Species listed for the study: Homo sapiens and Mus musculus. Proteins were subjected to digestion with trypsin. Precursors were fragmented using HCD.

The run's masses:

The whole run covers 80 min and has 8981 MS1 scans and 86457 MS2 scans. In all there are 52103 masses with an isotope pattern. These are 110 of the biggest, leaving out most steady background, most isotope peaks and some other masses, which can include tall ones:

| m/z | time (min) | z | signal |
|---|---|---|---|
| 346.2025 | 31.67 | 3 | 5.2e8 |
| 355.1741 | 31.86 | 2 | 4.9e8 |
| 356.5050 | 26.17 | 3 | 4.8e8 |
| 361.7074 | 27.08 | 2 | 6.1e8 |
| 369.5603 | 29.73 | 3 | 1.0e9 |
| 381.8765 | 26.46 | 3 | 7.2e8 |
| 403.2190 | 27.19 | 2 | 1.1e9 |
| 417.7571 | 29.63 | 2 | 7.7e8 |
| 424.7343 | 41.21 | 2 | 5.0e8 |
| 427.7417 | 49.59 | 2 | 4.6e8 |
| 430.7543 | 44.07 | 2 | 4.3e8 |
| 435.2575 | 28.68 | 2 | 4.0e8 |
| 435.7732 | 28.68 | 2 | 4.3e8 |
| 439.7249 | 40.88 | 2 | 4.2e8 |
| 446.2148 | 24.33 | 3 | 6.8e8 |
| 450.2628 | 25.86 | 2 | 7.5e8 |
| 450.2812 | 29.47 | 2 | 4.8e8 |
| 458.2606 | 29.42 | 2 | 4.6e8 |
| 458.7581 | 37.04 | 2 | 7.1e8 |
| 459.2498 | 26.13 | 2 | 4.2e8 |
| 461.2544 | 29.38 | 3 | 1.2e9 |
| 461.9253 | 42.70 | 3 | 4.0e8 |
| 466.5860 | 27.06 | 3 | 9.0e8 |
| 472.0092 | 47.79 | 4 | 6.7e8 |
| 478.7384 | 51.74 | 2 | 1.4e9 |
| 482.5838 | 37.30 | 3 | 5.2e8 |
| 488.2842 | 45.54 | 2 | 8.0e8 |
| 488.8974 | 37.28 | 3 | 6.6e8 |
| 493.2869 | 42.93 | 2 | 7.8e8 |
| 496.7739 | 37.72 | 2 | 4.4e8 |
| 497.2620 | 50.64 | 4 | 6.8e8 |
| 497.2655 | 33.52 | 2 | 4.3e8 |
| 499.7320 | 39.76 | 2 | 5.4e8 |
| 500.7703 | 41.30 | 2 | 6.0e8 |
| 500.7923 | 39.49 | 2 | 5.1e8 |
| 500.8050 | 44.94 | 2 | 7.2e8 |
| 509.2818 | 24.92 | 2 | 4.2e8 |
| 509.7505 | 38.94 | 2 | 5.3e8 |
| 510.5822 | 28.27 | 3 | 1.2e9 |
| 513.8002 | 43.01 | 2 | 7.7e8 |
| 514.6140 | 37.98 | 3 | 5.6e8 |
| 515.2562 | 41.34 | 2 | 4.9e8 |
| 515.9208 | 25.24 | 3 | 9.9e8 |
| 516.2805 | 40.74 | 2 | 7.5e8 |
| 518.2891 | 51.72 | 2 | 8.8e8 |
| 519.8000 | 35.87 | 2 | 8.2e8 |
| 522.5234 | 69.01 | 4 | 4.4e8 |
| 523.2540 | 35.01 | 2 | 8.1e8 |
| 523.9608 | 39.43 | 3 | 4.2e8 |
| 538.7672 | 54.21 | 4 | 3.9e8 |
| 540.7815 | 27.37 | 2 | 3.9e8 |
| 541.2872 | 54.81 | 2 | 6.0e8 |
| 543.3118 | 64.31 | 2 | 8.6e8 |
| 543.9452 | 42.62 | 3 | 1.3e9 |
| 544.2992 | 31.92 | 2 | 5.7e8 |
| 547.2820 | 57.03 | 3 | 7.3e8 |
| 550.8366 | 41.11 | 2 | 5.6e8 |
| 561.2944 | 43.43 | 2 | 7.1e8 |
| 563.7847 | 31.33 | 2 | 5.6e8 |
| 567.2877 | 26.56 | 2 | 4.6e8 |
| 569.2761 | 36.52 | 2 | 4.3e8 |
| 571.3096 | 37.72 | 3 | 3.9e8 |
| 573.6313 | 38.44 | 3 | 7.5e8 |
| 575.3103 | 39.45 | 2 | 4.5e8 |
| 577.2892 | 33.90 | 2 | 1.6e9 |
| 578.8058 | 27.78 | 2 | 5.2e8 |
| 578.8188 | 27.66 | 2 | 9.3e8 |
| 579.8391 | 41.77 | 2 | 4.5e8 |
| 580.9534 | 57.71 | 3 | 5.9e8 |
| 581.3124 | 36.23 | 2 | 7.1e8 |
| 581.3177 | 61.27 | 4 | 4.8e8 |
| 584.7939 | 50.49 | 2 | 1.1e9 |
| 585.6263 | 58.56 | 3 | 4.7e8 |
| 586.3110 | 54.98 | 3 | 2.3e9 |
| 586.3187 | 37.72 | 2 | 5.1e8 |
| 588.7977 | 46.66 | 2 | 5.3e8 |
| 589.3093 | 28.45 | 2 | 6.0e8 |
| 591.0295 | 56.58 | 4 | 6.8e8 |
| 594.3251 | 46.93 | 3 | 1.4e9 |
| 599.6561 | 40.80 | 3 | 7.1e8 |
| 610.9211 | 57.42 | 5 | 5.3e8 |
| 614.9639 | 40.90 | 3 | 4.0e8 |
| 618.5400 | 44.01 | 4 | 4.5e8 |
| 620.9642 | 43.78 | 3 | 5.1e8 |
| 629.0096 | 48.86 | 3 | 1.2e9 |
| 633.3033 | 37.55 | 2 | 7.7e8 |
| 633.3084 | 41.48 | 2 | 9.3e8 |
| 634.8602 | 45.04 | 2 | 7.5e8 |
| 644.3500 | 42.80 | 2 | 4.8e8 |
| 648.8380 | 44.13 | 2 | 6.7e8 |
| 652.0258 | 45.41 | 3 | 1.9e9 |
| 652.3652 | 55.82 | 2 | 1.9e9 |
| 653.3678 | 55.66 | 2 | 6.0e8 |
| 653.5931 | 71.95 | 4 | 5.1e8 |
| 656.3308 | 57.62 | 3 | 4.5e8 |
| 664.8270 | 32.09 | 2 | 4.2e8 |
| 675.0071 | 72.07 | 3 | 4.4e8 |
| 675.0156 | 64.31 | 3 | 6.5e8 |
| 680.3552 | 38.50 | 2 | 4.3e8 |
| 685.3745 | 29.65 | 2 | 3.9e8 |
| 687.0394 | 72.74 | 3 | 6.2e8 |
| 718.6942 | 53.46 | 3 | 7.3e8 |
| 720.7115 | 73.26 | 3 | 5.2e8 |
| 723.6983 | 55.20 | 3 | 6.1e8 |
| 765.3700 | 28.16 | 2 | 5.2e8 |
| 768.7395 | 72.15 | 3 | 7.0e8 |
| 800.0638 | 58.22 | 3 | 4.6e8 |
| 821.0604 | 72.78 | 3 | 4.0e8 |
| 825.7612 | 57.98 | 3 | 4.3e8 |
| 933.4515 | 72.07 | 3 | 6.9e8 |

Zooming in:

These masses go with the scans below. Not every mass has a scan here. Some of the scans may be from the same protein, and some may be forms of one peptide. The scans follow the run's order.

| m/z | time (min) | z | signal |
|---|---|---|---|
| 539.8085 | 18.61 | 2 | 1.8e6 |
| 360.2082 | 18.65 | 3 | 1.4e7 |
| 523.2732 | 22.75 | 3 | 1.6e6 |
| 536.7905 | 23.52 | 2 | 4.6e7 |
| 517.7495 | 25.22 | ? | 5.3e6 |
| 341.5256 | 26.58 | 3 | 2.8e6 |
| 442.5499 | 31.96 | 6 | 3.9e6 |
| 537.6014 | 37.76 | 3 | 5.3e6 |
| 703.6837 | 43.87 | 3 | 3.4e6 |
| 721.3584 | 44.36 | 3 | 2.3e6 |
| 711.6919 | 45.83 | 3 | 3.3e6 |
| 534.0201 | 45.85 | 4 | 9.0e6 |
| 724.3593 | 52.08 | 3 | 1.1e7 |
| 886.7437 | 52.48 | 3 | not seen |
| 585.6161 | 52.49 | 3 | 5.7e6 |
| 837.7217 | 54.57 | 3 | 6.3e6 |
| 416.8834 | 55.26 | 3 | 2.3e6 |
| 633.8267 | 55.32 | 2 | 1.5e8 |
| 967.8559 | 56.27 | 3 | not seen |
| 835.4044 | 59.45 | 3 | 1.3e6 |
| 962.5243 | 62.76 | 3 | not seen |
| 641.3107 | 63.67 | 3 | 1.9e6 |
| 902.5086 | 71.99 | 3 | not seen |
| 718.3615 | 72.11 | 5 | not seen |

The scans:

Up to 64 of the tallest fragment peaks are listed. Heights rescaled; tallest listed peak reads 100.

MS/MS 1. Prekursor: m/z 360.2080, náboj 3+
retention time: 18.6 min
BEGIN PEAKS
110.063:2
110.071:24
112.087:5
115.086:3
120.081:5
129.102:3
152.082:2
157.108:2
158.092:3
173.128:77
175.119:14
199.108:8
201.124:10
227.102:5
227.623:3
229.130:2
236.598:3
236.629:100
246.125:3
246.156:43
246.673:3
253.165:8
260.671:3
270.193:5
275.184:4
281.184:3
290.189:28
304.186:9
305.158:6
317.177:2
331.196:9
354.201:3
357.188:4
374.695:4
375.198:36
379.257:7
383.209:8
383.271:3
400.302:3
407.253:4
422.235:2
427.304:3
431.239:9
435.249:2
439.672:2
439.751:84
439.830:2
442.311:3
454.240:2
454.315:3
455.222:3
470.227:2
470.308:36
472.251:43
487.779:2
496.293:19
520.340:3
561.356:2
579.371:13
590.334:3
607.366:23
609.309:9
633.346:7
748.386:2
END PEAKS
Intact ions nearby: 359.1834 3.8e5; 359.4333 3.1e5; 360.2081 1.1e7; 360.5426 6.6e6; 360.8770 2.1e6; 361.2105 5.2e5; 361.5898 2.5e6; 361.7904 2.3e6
Interpreted peaks: y(4)^2 (236.629), y(7)^2 (439.751), a(2) (173.128), y(2) (246.156), y(4) (472.251), y(3) (375.198), b(4) (470.308), Imm-H (110.071), b(5) (607.366), y(8)^2 (496.293), y(1) (175.119), a(5) (579.371), b(2) (201.124), b(5)^2 (304.186), y(5) (609.309), y(7)-17^2 (431.239), y(8)^3 (331.196), y(6)^2 (383.209), int PE-28 (199.108), y(5)^2 (305.158), Imm-R-17 (112.087), int PE (227.102), int LR (270.193), y(3)-18 (357.188), int LRH (407.253), y(6)-17^2 (374.695), a(4) (442.311), precursor-18^3 (354.201), y(4)-17 (455.222), y(4)-18^2 (227.623), y(1)-17 (158.092), b(5)-17 (590.334), y(8)-17^2 (487.779), y(4)-18 (454.240), y(2)-17 (229.130), y(1)-18 (157.108), y(6)-17 (748.386)
Proposed peptide: SLLRHPEAR (confidence 99%)
Source protein: 2-oxoglutarate dehydrogenase complex component E1 (Ogdh, Q60597)

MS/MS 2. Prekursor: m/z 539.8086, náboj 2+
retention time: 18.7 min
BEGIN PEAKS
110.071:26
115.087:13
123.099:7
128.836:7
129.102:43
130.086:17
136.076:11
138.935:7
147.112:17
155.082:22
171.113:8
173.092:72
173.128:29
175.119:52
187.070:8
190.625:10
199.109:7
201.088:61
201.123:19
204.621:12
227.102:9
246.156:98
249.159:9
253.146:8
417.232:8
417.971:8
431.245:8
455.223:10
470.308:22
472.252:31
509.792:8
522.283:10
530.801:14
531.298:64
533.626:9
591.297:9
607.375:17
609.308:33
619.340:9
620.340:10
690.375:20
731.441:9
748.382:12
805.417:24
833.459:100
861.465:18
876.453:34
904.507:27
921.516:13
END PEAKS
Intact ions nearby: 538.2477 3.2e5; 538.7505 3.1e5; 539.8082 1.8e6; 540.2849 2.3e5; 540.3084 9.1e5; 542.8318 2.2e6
The same neutral mass as scan 1, in a different charge state and at about the same time. Recurring here: scan 1's b(2), b(4), b(5), y(1), y(2), y(4) and y(5).
Interpreted peaks: b(7) (833.459), y(2) (246.156), int EA-28 (173.092), precursor-17^2 (531.298), int EA (201.088), y(1) (175.119), y(5) (609.308), y(4) (472.252), a(2) (173.128), b(8) (904.507), Imm-H (110.071), b(4) (470.308), b(2) (201.123), y(7)-17 (861.465), b(5) (607.375), precursor-18^2 (530.801), y(6)-17 (748.382), y(4)-17 (455.223), y(5)-18 (591.297), int PE (227.102), b(7)^2 (417.232), y(7)-17^2 (431.245), int PE-28 (199.109)
Proposed peptide: SLLRHPEAR (confidence 99%)
Source protein: 2-oxoglutarate dehydrogenase complex component E1 (Ogdh, Q60597)

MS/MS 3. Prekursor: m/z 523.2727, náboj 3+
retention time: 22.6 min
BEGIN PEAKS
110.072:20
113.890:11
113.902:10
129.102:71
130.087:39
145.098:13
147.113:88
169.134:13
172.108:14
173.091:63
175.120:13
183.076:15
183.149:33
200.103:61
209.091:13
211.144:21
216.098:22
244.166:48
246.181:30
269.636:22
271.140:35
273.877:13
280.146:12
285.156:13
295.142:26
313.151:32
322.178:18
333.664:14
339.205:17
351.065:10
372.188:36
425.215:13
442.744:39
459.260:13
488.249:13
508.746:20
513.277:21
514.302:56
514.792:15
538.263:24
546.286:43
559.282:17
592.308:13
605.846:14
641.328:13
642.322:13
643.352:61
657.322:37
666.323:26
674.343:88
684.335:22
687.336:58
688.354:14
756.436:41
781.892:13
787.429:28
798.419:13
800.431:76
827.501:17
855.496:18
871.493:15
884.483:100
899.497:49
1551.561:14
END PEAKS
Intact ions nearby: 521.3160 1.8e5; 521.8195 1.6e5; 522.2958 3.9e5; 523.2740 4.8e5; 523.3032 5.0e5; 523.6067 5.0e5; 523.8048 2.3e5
Interpreted peaks: y(8) (884.483), y(6) (674.343), y(1) (147.113), y(1)-18 (129.102), int AT (173.091), b(2) (200.103), y(2) (244.166), y(5) (546.286), y(1)-17 (130.087), y(8)^2 (442.744), y(6)-17 (657.322), b(4) (372.188), b(3) (271.140), int PL-28 (183.149), int PSQ (313.151), y(7) (787.429), int PSQ-18 (295.142), b(7)-18 (666.323), b(6)-18 (538.263), b(7) (684.335), int SQ (216.098), int PL (211.144), int QPL (339.205), b(2)-17 (183.076), a(2) (172.108), y(4) (459.260), int PLQSSQ (641.328), int AT-28 (145.098)
Proposed peptide: AQATPSQPLQSSQPK (confidence 99%)
Source protein: AP2-associated protein kinase 1 (Aak1, Q3UHJ0)

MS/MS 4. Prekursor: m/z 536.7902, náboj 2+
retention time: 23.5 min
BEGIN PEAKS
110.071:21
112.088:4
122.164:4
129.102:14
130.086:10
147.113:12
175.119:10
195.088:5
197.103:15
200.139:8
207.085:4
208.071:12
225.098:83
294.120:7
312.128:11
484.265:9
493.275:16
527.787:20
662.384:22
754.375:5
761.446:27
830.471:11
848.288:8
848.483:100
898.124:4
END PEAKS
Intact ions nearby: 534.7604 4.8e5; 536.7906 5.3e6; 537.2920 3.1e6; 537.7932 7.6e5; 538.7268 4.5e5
Interpreted peaks: y(8) (848.483), b(2) (225.098), y(7) (761.446), y(6) (662.384), Imm-H (110.071), precursor-18^2 (527.787), y(9)^2 (493.275), a(2) (197.103), y(8)-18 (830.471), b(3) (312.128), y(1) (175.119), y(9)-18^2 (484.265), b(3)-18 (294.120), Imm-R-17 (112.088), b(2)-18 (207.085)
Proposed peptide: SHSVSSSILR (confidence 99%)
Source protein: Serine/threonine-protein phosphatase 6 regulatory subunit 2 (Ppp6r2, Q8R3Q2)

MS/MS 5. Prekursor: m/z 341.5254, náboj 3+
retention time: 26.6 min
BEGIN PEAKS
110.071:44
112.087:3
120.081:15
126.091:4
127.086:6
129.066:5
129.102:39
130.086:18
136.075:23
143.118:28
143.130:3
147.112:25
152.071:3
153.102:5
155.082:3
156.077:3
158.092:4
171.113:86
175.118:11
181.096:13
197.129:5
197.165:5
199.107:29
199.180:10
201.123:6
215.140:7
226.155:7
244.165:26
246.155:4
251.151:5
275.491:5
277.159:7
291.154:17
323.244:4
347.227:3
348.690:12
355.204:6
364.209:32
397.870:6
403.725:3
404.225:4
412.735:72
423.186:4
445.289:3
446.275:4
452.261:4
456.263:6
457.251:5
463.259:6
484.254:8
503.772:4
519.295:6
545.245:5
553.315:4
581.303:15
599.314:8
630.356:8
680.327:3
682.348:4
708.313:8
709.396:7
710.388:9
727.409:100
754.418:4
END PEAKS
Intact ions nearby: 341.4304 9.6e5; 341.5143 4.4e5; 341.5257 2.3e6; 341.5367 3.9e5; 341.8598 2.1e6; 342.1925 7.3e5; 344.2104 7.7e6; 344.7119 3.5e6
Interpreted peaks: y(7) (727.409), a(2) (171.113), y(8)^2 (412.735), y(1)-18 (129.102), y(7)^2 (364.209), b(2) (199.107), y(2) (244.165), y(1) (147.112), y(1)-17 (130.086), int PGINQA (581.303), b(2)-18 (181.096), y(7)-17 (710.388), y(2)-18 (226.155), int PG-28 (127.086), y(8)^3 (275.491), y(8)-17^2 (404.225), int PG (155.082)
Proposed peptide: TPPGINQAPK (confidence 45%)
Source protein: Mitotic interactor and substrate of PLK1 (Misp, Q9D279), if the peptide is right

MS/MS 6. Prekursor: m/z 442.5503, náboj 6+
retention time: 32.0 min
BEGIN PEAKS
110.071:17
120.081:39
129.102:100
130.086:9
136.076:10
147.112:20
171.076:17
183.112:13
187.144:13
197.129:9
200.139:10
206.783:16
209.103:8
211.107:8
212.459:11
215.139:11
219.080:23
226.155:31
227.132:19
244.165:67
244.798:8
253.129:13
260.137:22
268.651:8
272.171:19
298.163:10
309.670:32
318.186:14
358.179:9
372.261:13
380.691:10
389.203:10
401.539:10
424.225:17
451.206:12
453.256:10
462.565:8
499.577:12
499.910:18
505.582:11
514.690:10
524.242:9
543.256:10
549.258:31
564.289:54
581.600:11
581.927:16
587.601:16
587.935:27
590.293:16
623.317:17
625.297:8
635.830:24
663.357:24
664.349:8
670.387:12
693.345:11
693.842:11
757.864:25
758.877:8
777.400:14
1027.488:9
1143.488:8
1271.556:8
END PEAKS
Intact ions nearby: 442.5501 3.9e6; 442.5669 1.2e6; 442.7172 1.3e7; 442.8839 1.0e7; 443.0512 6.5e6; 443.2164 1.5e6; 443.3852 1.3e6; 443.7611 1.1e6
Interpreted peaks: y(1)-18 (129.102), y(2) (244.165), b(6) (564.289), Imm-F (120.081), y(13)^3 (549.258), y(2)-18 (226.155), y(14)^3 M+1 (587.935), y(12)^2 (757.864), b(7) (663.357), y(10)^2 (635.830), y(1) (147.112), y(10)^3 (424.225), Imm-H (110.071), y(14)^3 (587.601), b(8) (777.400), y(3) (372.261), y(11)^2 M+1 (693.842), y(12)^3 (505.582), y(11)^2 (693.345), b(8)^2 (389.203), b(8)-17^2 (380.691), y(1)-17 (130.086), y(11)^3 (462.565), y(15)^3 (625.297)
Proposed peptide: LAHGGQVNLDMEDHRDEDFVKPK (confidence 99%)
Source protein: NSFL1 cofactor p47 (Nsfl1c, Q9CZ44)

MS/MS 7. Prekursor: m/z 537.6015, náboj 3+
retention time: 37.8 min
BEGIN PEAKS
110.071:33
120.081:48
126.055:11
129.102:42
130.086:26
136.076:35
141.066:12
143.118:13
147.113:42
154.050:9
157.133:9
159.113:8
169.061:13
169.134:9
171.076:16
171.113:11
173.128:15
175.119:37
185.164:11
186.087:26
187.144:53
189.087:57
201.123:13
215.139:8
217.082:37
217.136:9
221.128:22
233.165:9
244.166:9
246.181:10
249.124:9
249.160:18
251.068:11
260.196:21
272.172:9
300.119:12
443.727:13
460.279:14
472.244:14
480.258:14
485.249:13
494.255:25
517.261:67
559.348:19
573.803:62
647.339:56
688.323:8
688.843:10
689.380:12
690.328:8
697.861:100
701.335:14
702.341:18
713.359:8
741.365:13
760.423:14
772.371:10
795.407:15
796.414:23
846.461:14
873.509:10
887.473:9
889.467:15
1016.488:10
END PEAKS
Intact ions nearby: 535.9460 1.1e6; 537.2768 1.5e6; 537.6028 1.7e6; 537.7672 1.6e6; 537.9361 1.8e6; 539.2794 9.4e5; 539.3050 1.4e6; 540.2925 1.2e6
Interpreted peaks: y(11)^2 (697.861), y(8)^2 (517.261), y(9)^2 (573.803), a(2) (189.087), y(10)^2 (647.339), Imm-F (120.081), y(1) (175.119), b(2) (217.082), y(6)-17 (741.365), y(7)^2 (443.727), b(3)-18 (300.119), y(8)-17 (1016.488)
Proposed peptide: SETFIFQSPRQDR (confidence 99%)
Source protein: AP complex subunit sigma (Ap3s1, A0A286YDU3)

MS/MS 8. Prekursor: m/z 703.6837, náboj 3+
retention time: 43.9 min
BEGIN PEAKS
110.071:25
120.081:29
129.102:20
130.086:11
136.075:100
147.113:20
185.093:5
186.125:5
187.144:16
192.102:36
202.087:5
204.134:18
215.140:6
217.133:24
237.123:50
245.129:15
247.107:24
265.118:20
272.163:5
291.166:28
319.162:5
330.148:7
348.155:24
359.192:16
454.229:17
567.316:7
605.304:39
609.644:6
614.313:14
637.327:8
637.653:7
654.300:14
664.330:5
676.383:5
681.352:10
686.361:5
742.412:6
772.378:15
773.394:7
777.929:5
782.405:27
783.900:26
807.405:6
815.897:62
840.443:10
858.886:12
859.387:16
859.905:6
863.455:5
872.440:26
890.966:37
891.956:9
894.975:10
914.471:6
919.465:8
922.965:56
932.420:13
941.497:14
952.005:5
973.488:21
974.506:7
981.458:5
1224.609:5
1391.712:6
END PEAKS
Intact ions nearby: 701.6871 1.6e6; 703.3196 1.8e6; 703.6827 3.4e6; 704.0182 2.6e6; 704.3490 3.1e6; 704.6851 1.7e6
Interpreted peaks: Imm-Y (136.075), y(14)^2 (815.897), y(16)^2 (922.965), a(2) (237.123), y(16)-64^2 (890.966), y(3) (291.166), y(15)^2 (872.440), y(14)-64^2 (783.900), b(3)-18 (348.155), b(2)-18 (247.107), y(17)^2 (973.488), b(2) (265.118), y(1) (147.113), y(1)-18 (129.102), y(2) (204.134), y(4) (454.229), int TL-28 (187.144), y(13)^2 (772.378), y(1)-17 (130.086), y(6) (681.352), y(15)-64^2 (840.443), y(5) (567.316), int TL (215.140), y(2)-18 (186.125), y(6)-17 (664.330)
Proposed peptide: YTTLSYRAPEM(ox)VNLYSGK (confidence 99%)
Source protein: AP2-associated protein kinase 1 (Aak1, Q3UHJ0)

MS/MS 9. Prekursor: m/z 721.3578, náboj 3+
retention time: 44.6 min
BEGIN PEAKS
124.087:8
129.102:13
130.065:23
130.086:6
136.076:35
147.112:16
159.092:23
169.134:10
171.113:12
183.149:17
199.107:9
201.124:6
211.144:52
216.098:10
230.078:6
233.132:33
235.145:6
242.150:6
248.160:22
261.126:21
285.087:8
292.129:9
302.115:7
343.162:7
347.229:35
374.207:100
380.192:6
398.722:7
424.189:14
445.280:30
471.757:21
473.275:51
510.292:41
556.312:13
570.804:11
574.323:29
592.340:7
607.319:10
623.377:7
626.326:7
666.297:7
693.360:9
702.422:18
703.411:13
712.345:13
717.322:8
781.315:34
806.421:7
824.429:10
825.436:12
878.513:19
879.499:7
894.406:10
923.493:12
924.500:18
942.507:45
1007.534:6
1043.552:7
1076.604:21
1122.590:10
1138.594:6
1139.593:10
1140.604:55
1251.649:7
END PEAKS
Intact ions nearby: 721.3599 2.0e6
Interpreted peaks: y(10) (1140.604), y(8) (942.507), Imm-Y (136.076), b(6) (781.315), a(2) (233.132), y(3)-18^2 (159.092), y(10)-64 (1076.604), y(8)^2 (471.757), b(2) (261.126), y(8)-64 (878.513), y(8)-18 (924.500), y(1) (147.112), b(3) (424.189), y(1)-18 (129.102), y(10)^2 (570.804), b(7) (894.406), y(10)-18 (1122.590), b(6)-64 (717.322), int NDL (343.162), y(11)-17^2 (626.326), y(11)-17 (1251.649), b(5) (666.297), y(9) (1043.552), y(1)-17 (130.086)
Proposed peptide: M(ox)LYQNDLQPTPM(ox)LHLTSK (confidence 98%)
Source protein: Contactin-2 (Cntn2, Q61330)

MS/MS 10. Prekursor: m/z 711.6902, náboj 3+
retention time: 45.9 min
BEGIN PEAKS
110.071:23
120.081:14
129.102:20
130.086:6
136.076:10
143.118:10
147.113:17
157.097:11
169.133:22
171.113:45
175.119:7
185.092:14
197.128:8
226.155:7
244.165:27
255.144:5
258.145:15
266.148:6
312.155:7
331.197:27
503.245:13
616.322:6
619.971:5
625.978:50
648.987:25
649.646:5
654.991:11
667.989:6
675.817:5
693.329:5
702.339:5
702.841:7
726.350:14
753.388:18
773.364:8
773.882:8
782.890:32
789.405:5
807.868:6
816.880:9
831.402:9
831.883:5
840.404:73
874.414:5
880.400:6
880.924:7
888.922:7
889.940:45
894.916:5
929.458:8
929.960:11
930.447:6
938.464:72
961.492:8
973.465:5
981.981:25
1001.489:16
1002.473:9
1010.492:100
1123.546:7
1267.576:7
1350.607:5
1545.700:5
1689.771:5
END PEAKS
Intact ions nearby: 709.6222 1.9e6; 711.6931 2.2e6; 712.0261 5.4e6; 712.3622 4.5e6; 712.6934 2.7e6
Interpreted peaks: y(18)^2 (1010.492), y(14)^2 (840.404), y(16)^2 (938.464), y(16)^3 (625.978), b(2) (171.113), y(15)^2 (889.940), y(13)^2 (782.890), y(2) (244.165), y(3) (331.197), y(17)^2 (981.981), Imm-H (110.071), int PV-28 (169.133), y(1)-18 (129.102), y(7) (753.388), y(1) (147.113), y(18)-18^2 (1001.489), b(3) (258.145), y(12)^2 (726.350), int SP (185.092), y(5) (503.245), y(17)^3 (654.991), y(3)-18^2 (157.097), y(16)-18^2 M+1 (929.960), Imm-Y (136.076), a(2) (143.118), y(14)-18^2 (831.402), y(16)-18^2 (929.458), int PV (197.128), y(13)-18^2 (773.882), int PVD (312.155), y(2)-18 (226.155), y(1)-17 (130.086), y(14)-17^2 (831.883), y(17)-17^2 (973.465)
Proposed peptide: IGSPVDLTYRYDHLGDSPK (confidence 99%)
Source protein: NADH-ubiquinone oxidoreductase 75 kDa subunit, mitochondrial (Ndufs1, Q91VD9)

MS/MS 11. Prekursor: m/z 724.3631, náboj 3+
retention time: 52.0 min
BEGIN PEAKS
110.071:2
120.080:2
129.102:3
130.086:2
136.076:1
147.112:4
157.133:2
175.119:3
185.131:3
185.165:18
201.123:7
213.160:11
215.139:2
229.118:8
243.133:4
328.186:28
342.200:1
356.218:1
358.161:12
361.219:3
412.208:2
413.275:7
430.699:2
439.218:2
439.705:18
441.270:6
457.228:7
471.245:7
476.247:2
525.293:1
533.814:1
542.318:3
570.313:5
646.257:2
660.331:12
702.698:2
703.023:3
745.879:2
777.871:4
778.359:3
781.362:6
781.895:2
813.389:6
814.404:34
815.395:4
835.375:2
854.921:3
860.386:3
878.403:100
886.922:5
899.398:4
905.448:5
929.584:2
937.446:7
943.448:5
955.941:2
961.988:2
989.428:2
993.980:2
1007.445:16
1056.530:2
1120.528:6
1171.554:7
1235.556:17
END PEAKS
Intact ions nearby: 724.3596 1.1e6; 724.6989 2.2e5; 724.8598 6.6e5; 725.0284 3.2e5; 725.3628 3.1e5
Interpreted peaks: y(16)-17^2 (878.403), y(17)^2 (937.446), y(15)^2 (813.389), y(17)-64^2 (905.448), y(16)^2 (886.922), y(14)^2 (777.871), b(2) (185.131), y(16)-64^2 (854.921), y(1) (175.119), a(2) (157.133), y(18)^2 (993.980), y(18)-64^2 (961.988), Imm-F (120.080), Imm-Y (136.076)
Proposed peptide: ALITFAGM(ox)IPYRTSGDTNAR (confidence 90%)
Source protein: Nuclear pore complex protein Nup93 (Nup93, Q8BJ71)

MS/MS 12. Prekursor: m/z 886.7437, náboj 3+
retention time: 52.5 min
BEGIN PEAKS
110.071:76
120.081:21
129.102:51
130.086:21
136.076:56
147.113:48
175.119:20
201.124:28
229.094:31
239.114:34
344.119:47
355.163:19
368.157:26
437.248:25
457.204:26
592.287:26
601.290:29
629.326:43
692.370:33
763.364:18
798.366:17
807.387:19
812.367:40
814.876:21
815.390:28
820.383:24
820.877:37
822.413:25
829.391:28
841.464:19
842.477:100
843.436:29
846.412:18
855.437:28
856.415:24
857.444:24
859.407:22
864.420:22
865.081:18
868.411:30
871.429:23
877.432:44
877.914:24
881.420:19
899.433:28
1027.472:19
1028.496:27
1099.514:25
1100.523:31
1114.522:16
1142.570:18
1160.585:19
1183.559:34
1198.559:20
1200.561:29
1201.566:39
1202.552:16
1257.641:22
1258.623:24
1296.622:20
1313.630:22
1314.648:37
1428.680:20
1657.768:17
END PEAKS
Interpreted peaks: Imm-H (110.071), Imm-Y (136.076), y(11)^2 (629.326), b(2) (239.114), y(6) (692.370), y(21)-17^2 (1200.561), y(7) (855.437), b(3) (368.157), y(15)^2 (871.429), precursor-64^3 (864.420), y(11) (1257.641), y(1) (175.119), y(10) (1160.585), b(9) (1027.472), y(20)^3 (763.364), y(10)-18 (1142.570)
Proposed peptide: THEGWGVM(ox)LPC(cam)NPPAHYPGLSYR with an M+3 precursor (confidence 60%); else THEGWGVM(ox)LPC(cam)N(deam)PPAHYPGLSYR with an M+2 precursor (confidence 15%); else THEGW(ox)GVMLPC(cam)NPPAHYPGLSYR with an M+3 precursor (confidence 10%)
Source protein: Contactin-2 (Cntn2, Q61330)

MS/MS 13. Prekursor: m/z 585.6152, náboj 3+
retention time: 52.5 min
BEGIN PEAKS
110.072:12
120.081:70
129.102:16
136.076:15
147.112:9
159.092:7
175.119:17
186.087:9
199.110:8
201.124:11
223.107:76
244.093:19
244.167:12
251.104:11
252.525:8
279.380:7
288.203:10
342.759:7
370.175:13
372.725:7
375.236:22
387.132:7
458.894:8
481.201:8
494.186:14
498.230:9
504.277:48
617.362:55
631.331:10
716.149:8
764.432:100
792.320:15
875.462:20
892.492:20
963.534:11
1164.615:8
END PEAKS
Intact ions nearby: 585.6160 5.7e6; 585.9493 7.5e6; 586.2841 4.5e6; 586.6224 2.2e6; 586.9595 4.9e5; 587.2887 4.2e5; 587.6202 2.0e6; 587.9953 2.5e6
Interpreted peaks: y(6) (764.432), a(2) (223.107), Imm-F (120.081), y(5) (617.362), y(4) (504.277), y(3) (375.236), y(7)-17 (875.462), y(7) (892.492), int QD (244.093), y(1) (175.119), Imm-Y (136.076), b(7) (792.320), b(4) (494.186), int PSNA (370.175), b(2) (251.104), y(8) (963.534), int SI (201.124), y(2) (288.203), y(11)^2 (631.331), int NA (186.087), int PSNAQ (498.230), y(10) (1164.615)
Proposed peptide: SYQDPSNAQFLESIR (confidence 99%)
Source protein: NSFL1 cofactor p47 (Nsfl1c, Q9CZ44)

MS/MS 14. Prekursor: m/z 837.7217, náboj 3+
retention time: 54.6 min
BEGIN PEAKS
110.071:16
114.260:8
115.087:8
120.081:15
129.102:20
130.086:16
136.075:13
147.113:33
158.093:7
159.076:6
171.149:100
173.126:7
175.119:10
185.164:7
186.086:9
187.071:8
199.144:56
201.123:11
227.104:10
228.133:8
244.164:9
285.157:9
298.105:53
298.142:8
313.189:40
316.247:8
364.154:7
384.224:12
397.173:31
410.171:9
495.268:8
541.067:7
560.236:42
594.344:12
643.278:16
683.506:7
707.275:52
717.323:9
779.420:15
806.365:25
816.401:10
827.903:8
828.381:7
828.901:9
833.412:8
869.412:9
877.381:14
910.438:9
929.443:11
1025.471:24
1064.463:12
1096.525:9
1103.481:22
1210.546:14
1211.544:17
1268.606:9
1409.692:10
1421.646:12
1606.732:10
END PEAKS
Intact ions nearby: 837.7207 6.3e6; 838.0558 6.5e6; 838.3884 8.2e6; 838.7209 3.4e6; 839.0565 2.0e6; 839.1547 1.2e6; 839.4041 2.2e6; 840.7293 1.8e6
Interpreted peaks: a(2) (171.149), b(2) (199.144), y(2) (298.105), y(5) (707.275), y(4) (560.236), b(3) (313.189), y(1) (147.113), y(3) (397.173), y(9) (1103.481), y(1)-18 (129.102), y(1)-17 (130.086), y(5)-64 (643.278), Imm-H (110.071), Imm-F (120.081), y(7) (877.381), Imm-Y (136.075), y(18)^2 (1064.463), b(4) (384.224), int PIFHV (594.344), int PE (227.104), int VM(ox)Y (410.171), int NA (186.086), int VNA (285.157), int PIFH (495.268), int PEA (298.142), int NA-28 (158.093)
Proposed peptide: VVNAPIFHVNSDDPEAVM(ox)YVC(triox)K (confidence 40%)
Source protein: 2-oxoglutarate dehydrogenase complex component E1 (Ogdh, Q60597), if the peptide is right

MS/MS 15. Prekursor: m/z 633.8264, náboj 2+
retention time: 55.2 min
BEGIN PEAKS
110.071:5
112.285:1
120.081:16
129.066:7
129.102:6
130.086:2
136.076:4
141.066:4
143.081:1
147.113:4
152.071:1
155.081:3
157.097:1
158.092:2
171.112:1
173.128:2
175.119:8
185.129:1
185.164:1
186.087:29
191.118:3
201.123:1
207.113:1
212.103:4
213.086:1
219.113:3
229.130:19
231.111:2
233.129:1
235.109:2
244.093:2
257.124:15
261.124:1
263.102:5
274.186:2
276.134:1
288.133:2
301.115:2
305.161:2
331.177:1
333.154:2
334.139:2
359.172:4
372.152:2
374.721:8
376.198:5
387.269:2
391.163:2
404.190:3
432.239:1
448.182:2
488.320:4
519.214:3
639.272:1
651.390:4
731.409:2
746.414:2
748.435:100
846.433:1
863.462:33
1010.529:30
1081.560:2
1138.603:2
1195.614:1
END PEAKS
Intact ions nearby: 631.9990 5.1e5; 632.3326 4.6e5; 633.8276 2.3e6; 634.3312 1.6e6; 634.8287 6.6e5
Interpreted peaks: y(6) (748.435), y(7) (863.462), y(8) (1010.529), b(3) (186.087), a(4) (229.130), Imm-F (120.081), b(4) (257.124), y(6)^2 (374.721), y(1) (175.119), b(2) (129.066), a(5) (376.198), int FD (263.102), y(4) (488.320), Imm-Y (136.076), y(5) (651.390), int AF-28 (191.118), b(6) (519.214), int AF (219.113), b(5) (404.190), y(6)-17 (731.409), int GGAF (333.154), y(10) (1138.603), int AFD (334.139), a(3) (158.092), y(9) (1081.560), int GAFD (391.163), y(2) (274.186), y(3) (387.269), int FD-28 (235.109), y(11) (1195.614), int PY (261.124), y(7)^2 (432.239), int GAF (276.134), int PY-28 (233.129), y(7)-17 (846.433), int DP (213.086)
Proposed peptide: AGGAFDPYTLVR (confidence 99%)
Source protein: Synaptogyrin-1 (Syngr1, O55100)

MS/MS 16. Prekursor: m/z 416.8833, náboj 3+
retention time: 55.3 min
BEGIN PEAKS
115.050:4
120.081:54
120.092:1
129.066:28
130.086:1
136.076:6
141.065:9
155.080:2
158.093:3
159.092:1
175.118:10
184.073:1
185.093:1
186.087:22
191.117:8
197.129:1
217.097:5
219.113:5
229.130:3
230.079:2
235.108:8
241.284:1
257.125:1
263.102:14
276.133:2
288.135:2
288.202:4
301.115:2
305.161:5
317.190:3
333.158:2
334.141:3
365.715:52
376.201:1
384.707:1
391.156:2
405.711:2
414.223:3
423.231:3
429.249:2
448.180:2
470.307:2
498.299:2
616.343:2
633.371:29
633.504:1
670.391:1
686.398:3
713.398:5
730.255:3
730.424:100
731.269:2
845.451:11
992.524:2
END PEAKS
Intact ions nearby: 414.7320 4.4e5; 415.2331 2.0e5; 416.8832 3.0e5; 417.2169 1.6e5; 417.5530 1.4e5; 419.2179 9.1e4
Compared with scan 15, the neutral mass is about 18.01 Da lighter. Recurring here: scan 15's b(2), b(3), b(4) and y(1). Moved by the same mass, divided by the ion's charge: that scan's y(4) to 470.307, y(5) to 633.371, y(6) to 730.424, y(6)^2 to 365.715, y(7) to 845.451.
Interpreted peaks: y(6) (730.424), Imm-F (120.081), y(6)^2 (365.715), y(5) (633.371), b(2) (129.066), b(3) (186.087), int FD (263.102), y(7) (845.451), y(1) (175.118), int FD-28 (235.108), int AF-28 (191.117), Imm-Y (136.076), y(6)-17 (713.398), int AF (219.113), int GG (115.050), y(7)^2 (423.231), a(4) (229.130), y(7)-18^2 (414.223), y(5)^2 (317.190), int AFD (334.141), a(3) (158.093), int GGAF (333.158), y(4) (470.307), y(8) (992.524), y(5)-17 (616.343), int GAF (276.133), b(4) (257.125), int T(-h2o)L (197.129)
Proposed peptide: AGGAFDPYT(-h2o)LVR (confidence 85%)
Source protein: Synaptogyrin-1 (Syngr1, O55100)

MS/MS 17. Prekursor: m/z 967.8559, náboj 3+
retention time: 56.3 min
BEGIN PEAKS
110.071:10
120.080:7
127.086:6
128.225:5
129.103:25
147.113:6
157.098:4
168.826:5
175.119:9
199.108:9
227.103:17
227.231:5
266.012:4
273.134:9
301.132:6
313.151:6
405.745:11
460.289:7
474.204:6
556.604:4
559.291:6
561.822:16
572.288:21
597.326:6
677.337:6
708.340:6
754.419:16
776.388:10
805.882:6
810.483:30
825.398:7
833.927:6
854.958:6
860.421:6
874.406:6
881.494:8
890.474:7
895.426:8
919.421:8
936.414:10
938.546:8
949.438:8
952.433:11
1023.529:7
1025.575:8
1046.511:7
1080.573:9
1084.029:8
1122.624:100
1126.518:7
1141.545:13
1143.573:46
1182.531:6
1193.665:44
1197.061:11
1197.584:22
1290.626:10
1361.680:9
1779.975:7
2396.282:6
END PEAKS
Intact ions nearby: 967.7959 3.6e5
Interpreted peaks: y(12) (1122.624), b(13) (1193.665), y(8) (810.483), int GV-28 (129.103), b(8) (754.419), y(12)^2 (561.822), y(8)^2 (405.745), b(12) (1080.573), y(1) (175.119), int PT (199.108), y(11) (1025.575), y(10) (938.546), b(19)^2 (890.474), y(4) (460.289), int PSGA (313.151), b(18)^2 (833.927), b(13)^2 (597.326), y(18)^2 (854.958), int PTAM(ox)G (474.204), int GV (157.098)
Proposed peptide: RPASTAGLPTAGLPTAM(ox)GLPSGAPPGVATIR (confidence 90%)
Source protein: Protein MTSS 2 (Mtss2, Q6P9S0)

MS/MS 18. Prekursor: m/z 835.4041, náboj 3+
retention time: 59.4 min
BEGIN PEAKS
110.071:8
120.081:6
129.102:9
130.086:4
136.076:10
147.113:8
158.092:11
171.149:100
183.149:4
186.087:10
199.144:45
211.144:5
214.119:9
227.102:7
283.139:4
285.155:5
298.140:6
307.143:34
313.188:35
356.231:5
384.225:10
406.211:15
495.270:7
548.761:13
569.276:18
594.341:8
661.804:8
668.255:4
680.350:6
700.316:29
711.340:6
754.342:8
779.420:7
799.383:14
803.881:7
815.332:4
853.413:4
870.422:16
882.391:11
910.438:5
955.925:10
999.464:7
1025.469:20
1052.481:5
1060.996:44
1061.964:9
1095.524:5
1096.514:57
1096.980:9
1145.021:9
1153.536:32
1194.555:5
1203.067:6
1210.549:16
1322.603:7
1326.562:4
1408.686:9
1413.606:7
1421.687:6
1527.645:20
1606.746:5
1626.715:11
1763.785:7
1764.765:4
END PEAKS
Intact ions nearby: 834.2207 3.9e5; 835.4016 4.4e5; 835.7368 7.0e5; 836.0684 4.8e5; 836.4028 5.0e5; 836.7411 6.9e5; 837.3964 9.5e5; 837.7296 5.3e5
Interpreted peaks: a(2) (171.149), y(9) (1096.514), b(2) (199.144), y(18)^2 (1060.996), b(3) (313.188), y(2) (307.143), y(20)^2 (1153.536), y(5) (700.316), y(13) (1527.645), y(4) (569.276), y(7) (870.422), y(3) (406.211), y(6) (799.383), y(9)^2 (548.761), y(14) (1626.715), int NA-28 (158.092), y(15)^2 (882.391), y(16)^2 (955.925), b(4) (384.225), int NA (186.087), Imm-Y (136.076), y(20)-17^2 (1145.021), b(13) (1408.686), int VN (214.119), y(1)-18 (129.102), Imm-H (110.071), int PIFHV (594.341), y(1) (147.113), int PE (227.102), int PIFH (495.270), y(12) (1413.606), y(8) (999.464), y(15) (1763.785), Imm-F (120.081), y(21)^2 (1203.067), int PEA (298.140), int PI (211.144), y(21)-17^2 (1194.555), int VNA (285.155), a(4) (356.231), y(18)-17^2 (1052.481), y(11) (1326.562), int NAP (283.139), b(16)^2 (853.413), y(1)-17 (130.086), int PI-28 (183.149)
Proposed peptide: VVNAPIFHVNSDDPEAVMYVC(cam)K (confidence 99%)
Source protein: 2-oxoglutarate dehydrogenase complex component E1 (Ogdh, Q60597)

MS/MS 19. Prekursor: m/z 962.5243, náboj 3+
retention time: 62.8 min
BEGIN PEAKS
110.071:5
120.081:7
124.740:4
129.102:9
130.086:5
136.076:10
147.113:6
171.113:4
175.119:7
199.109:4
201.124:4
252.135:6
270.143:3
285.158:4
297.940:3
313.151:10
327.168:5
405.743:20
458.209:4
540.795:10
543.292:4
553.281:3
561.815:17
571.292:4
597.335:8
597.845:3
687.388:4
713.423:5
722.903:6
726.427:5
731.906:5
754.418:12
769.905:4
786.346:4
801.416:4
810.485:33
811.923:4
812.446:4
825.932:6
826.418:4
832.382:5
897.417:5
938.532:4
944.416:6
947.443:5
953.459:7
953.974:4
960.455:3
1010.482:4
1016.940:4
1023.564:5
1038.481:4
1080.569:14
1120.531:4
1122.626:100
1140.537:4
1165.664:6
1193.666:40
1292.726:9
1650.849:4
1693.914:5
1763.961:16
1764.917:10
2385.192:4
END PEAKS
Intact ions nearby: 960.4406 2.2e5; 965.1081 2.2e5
Compared with scan 17, this peptide measures about 15.99 Da lighter. Shared peaks include scan 17's b(13), b(13)^2, y(1), y(8), y(8)^2, y(10), y(12) and y(12)^2. Moved by the same mass, divided by the ion's charge: scan 17's b(18)^2 to 825.932.
Interpreted peaks: y(12) (1122.626), b(13) (1193.666), y(8) (810.485), y(8)^2 (405.743), y(12)^2 (561.815), b(19) (1763.961), b(12) (1080.569), b(8) (754.418), b(12)^2 (540.795), int PSGA (313.151), y(14) (1292.726), b(13)^2 (597.335), y(1) (175.119), b(18)^2 (825.932), b(16)-18^2 (722.903), int PPG (252.135), a(13) (1165.664), b(16)^2 (731.906), y(7) (713.423), int PTAG (327.168), a(8) (726.427), b(11) (1023.564), b(15)-18^2 (687.388), int PTAMG (458.209), int PTAMGL (571.292), b(18) (1650.849), int GL (171.113), y(10) (938.532), int PT (199.109), int PTA (270.143)
Proposed peptide: RPASTAGLPTAGLPTAMGLPSGAPPGVATIR (confidence 90%)
Source protein: Protein MTSS 2 (Mtss2, Q6P9S0)

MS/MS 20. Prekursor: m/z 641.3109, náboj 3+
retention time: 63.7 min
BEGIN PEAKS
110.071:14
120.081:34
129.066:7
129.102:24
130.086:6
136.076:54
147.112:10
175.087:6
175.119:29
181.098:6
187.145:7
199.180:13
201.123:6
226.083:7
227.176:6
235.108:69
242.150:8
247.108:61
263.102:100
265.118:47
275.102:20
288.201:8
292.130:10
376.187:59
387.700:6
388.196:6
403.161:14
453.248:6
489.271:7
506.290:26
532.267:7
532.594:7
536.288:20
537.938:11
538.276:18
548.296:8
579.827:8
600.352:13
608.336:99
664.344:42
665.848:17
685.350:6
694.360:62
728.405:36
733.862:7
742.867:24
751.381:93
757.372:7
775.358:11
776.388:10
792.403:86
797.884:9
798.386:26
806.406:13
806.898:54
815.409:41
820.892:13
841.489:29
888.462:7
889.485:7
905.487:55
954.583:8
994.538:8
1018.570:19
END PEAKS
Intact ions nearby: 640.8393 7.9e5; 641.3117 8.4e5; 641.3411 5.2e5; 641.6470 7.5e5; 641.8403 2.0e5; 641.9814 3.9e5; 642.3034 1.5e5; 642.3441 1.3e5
Interpreted peaks: y(10)^2 (608.336), y(13)^2 (751.381), int SF (235.108), y(12)^2 (694.360), y(14)-17^2 (806.898), Imm-Y (136.076), a(2) (265.118), y(14)^2 (815.409), Imm-F (120.081), y(1) (175.119), y(8)^2 (506.290), y(13)-17^2 (742.867), b(2)-18 (275.102), y(11)^2 (665.848), b(3)-18 (403.161), int LL-28 (199.180), y(14)-18^2 (806.406), int YQ (292.130), y(8)-17 (994.538), y(9)^2 (579.827), y(4)-17 (548.296), int LS (201.123), int LL (227.176), y(12)-18^2 (685.350)
Proposed peptide: EYQNGDGFGYLLSFRR (confidence 99%)
Source protein: Contactin-2 (Cntn2, Q61330)
Another precursor seems to contribute: DFLLQQTM(ox)LR/2 at m/z 640.84, with b(2) (263.102), y(2) (288.201), b(3) (376.187), b(4) (489.271), y(4) (536.288), y(5) (664.344), y(6) (792.403), y(7) (905.487), y(8) (1018.570)

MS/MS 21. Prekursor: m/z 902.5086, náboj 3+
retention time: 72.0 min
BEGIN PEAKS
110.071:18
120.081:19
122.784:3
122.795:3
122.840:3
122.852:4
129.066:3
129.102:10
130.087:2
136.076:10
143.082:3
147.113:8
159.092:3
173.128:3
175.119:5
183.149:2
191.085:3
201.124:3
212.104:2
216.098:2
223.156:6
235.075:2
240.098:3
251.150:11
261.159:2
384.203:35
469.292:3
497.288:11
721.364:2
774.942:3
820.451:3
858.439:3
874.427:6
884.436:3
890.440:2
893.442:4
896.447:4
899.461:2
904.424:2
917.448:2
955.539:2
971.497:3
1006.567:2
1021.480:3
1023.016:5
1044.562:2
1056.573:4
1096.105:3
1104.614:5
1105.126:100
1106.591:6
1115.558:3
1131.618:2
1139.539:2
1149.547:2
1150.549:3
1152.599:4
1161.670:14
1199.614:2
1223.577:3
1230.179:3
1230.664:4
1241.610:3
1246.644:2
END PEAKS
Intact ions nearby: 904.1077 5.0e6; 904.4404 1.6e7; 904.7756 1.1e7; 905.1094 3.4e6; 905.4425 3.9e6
Interpreted peaks: y(20)^2 (1105.126), b(3) (384.203), Imm-F (120.081), Imm-H (110.071), y(21)^2 (1161.670), b(4) (497.288), int HL (251.150), int HL-28 (223.156), y(1) (175.119), y(19)^2 (1056.573), y(22)^2 (1230.179), y(20)-18^2 (1096.105), a(4) (469.292), y(14)^2 (774.942), b(9) (1044.562), int FI (261.159), y(17)^2 (955.539)
Proposed peptide: VFHLPTTTFIGGQEPALPLREIIR (confidence 90%)
Source protein: 2-oxoglutarate dehydrogenase complex component E1 (Ogdh, Q60597)

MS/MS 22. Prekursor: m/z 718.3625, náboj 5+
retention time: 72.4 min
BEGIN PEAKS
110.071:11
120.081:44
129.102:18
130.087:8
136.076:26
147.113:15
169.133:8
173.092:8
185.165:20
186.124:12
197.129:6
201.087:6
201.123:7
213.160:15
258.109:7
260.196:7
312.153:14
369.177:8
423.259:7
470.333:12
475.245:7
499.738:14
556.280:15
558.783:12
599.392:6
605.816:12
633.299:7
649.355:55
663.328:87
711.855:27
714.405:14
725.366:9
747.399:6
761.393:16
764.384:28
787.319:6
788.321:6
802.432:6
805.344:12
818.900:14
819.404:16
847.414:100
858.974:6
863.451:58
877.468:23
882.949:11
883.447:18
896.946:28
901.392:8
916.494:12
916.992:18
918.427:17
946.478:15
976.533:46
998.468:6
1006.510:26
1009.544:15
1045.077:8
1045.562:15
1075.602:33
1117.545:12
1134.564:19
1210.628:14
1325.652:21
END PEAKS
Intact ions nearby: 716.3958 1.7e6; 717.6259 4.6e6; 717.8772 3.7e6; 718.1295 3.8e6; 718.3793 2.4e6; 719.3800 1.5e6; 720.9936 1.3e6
Interpreted peaks: -
Proposed peptide: unidentified

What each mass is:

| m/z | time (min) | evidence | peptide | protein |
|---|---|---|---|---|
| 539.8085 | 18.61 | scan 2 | SLLRHPEAR | Ogdh |
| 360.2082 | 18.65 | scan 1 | SLLRHPEAR | Ogdh |
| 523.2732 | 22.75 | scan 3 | AQATPSQPLQSSQPK | Aak1 |
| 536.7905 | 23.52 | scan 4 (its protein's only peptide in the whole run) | SHSVSSSILR | Ppp6r2 (rests on one peptide) |
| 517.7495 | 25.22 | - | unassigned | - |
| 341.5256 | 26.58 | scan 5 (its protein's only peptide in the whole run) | TPPGINQAPK (only a guess) | Misp, if the peptide is right (rests on one peptide) |
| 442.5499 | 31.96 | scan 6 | LAHGGQVNLDMEDHRDEDFVKPK | Nsfl1c |
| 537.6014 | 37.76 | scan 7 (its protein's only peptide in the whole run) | SETFIFQSPRQDR | Ap3s1 (rests on one peptide) |
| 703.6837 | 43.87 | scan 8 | YTTLSYRAPEM(ox)VNLYSGK | Aak1 |
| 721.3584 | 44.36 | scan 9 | M(ox)LYQNDLQPTPM(ox)LHLTSK | Cntn2 |
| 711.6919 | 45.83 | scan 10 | IGSPVDLTYRYDHLGDSPK | Ndufs1 |
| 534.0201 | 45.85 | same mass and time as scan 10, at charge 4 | IGSPVDLTYRYDHLGDSPK | Ndufs1 |
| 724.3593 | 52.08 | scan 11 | ALITFAGM(ox)IPYRTSGDTNAR | Nup93 |
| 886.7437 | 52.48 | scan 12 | THEGWGVM(ox)LPC(cam)NPPAHYPGLSYR with an M+3 precursor (modification uncertain) | Cntn2 |
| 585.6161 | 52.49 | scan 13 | SYQDPSNAQFLESIR | Nsfl1c |
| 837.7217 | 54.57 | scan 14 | VVNAPIFHVNSDDPEAVM(ox)YVC(triox)K (only a guess) | Ogdh, if the peptide is right |
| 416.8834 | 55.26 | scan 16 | AGGAFDPYT(-h2o)LVR | Syngr1 |
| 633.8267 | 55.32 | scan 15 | AGGAFDPYTLVR | Syngr1 |
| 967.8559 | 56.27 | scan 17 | RPASTAGLPTAGLPTAM(ox)GLPSGAPPGVATIR | Mtss2 |
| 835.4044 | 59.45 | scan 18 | VVNAPIFHVNSDDPEAVMYVC(cam)K | Ogdh |
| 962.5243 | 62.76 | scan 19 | RPASTAGLPTAGLPTAMGLPSGAPPGVATIR | Mtss2 |
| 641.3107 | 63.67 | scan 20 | EYQNGDGFGYLLSFRR | Cntn2 |
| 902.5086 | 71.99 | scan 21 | VFHLPTTTFIGGQEPALPLREIIR | Ogdh |
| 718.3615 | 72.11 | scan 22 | unassigned | - |

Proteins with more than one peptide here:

- Scans 1, 2, 18 and 21: 3 peptides of 2-oxoglutarate dehydrogenase complex component E1 (Ogdh, Q60597). These scans cover residues 185-208, 467-488 and 861-869 of its 1023 residues. Scan 14 may belong here too.
- Scans 3 and 8: 2 peptides of AP2-associated protein kinase 1 (Aak1, Q3UHJ0). These scans cover residues 220-237 and 420-434 of its 959 residues.
- Scans 6 and 13: 2 peptides of NSFL1 cofactor p47 (Nsfl1c, Q9CZ44). These scans cover residues 200-214 and 225-247 of its 370 residues.
- Scans 9, 12 and 20: 3 peptides of Contactin-2 (Cntn2, Q61330). These scans cover residues 147-169, 739-754 and 951-968 of its 1040 residues.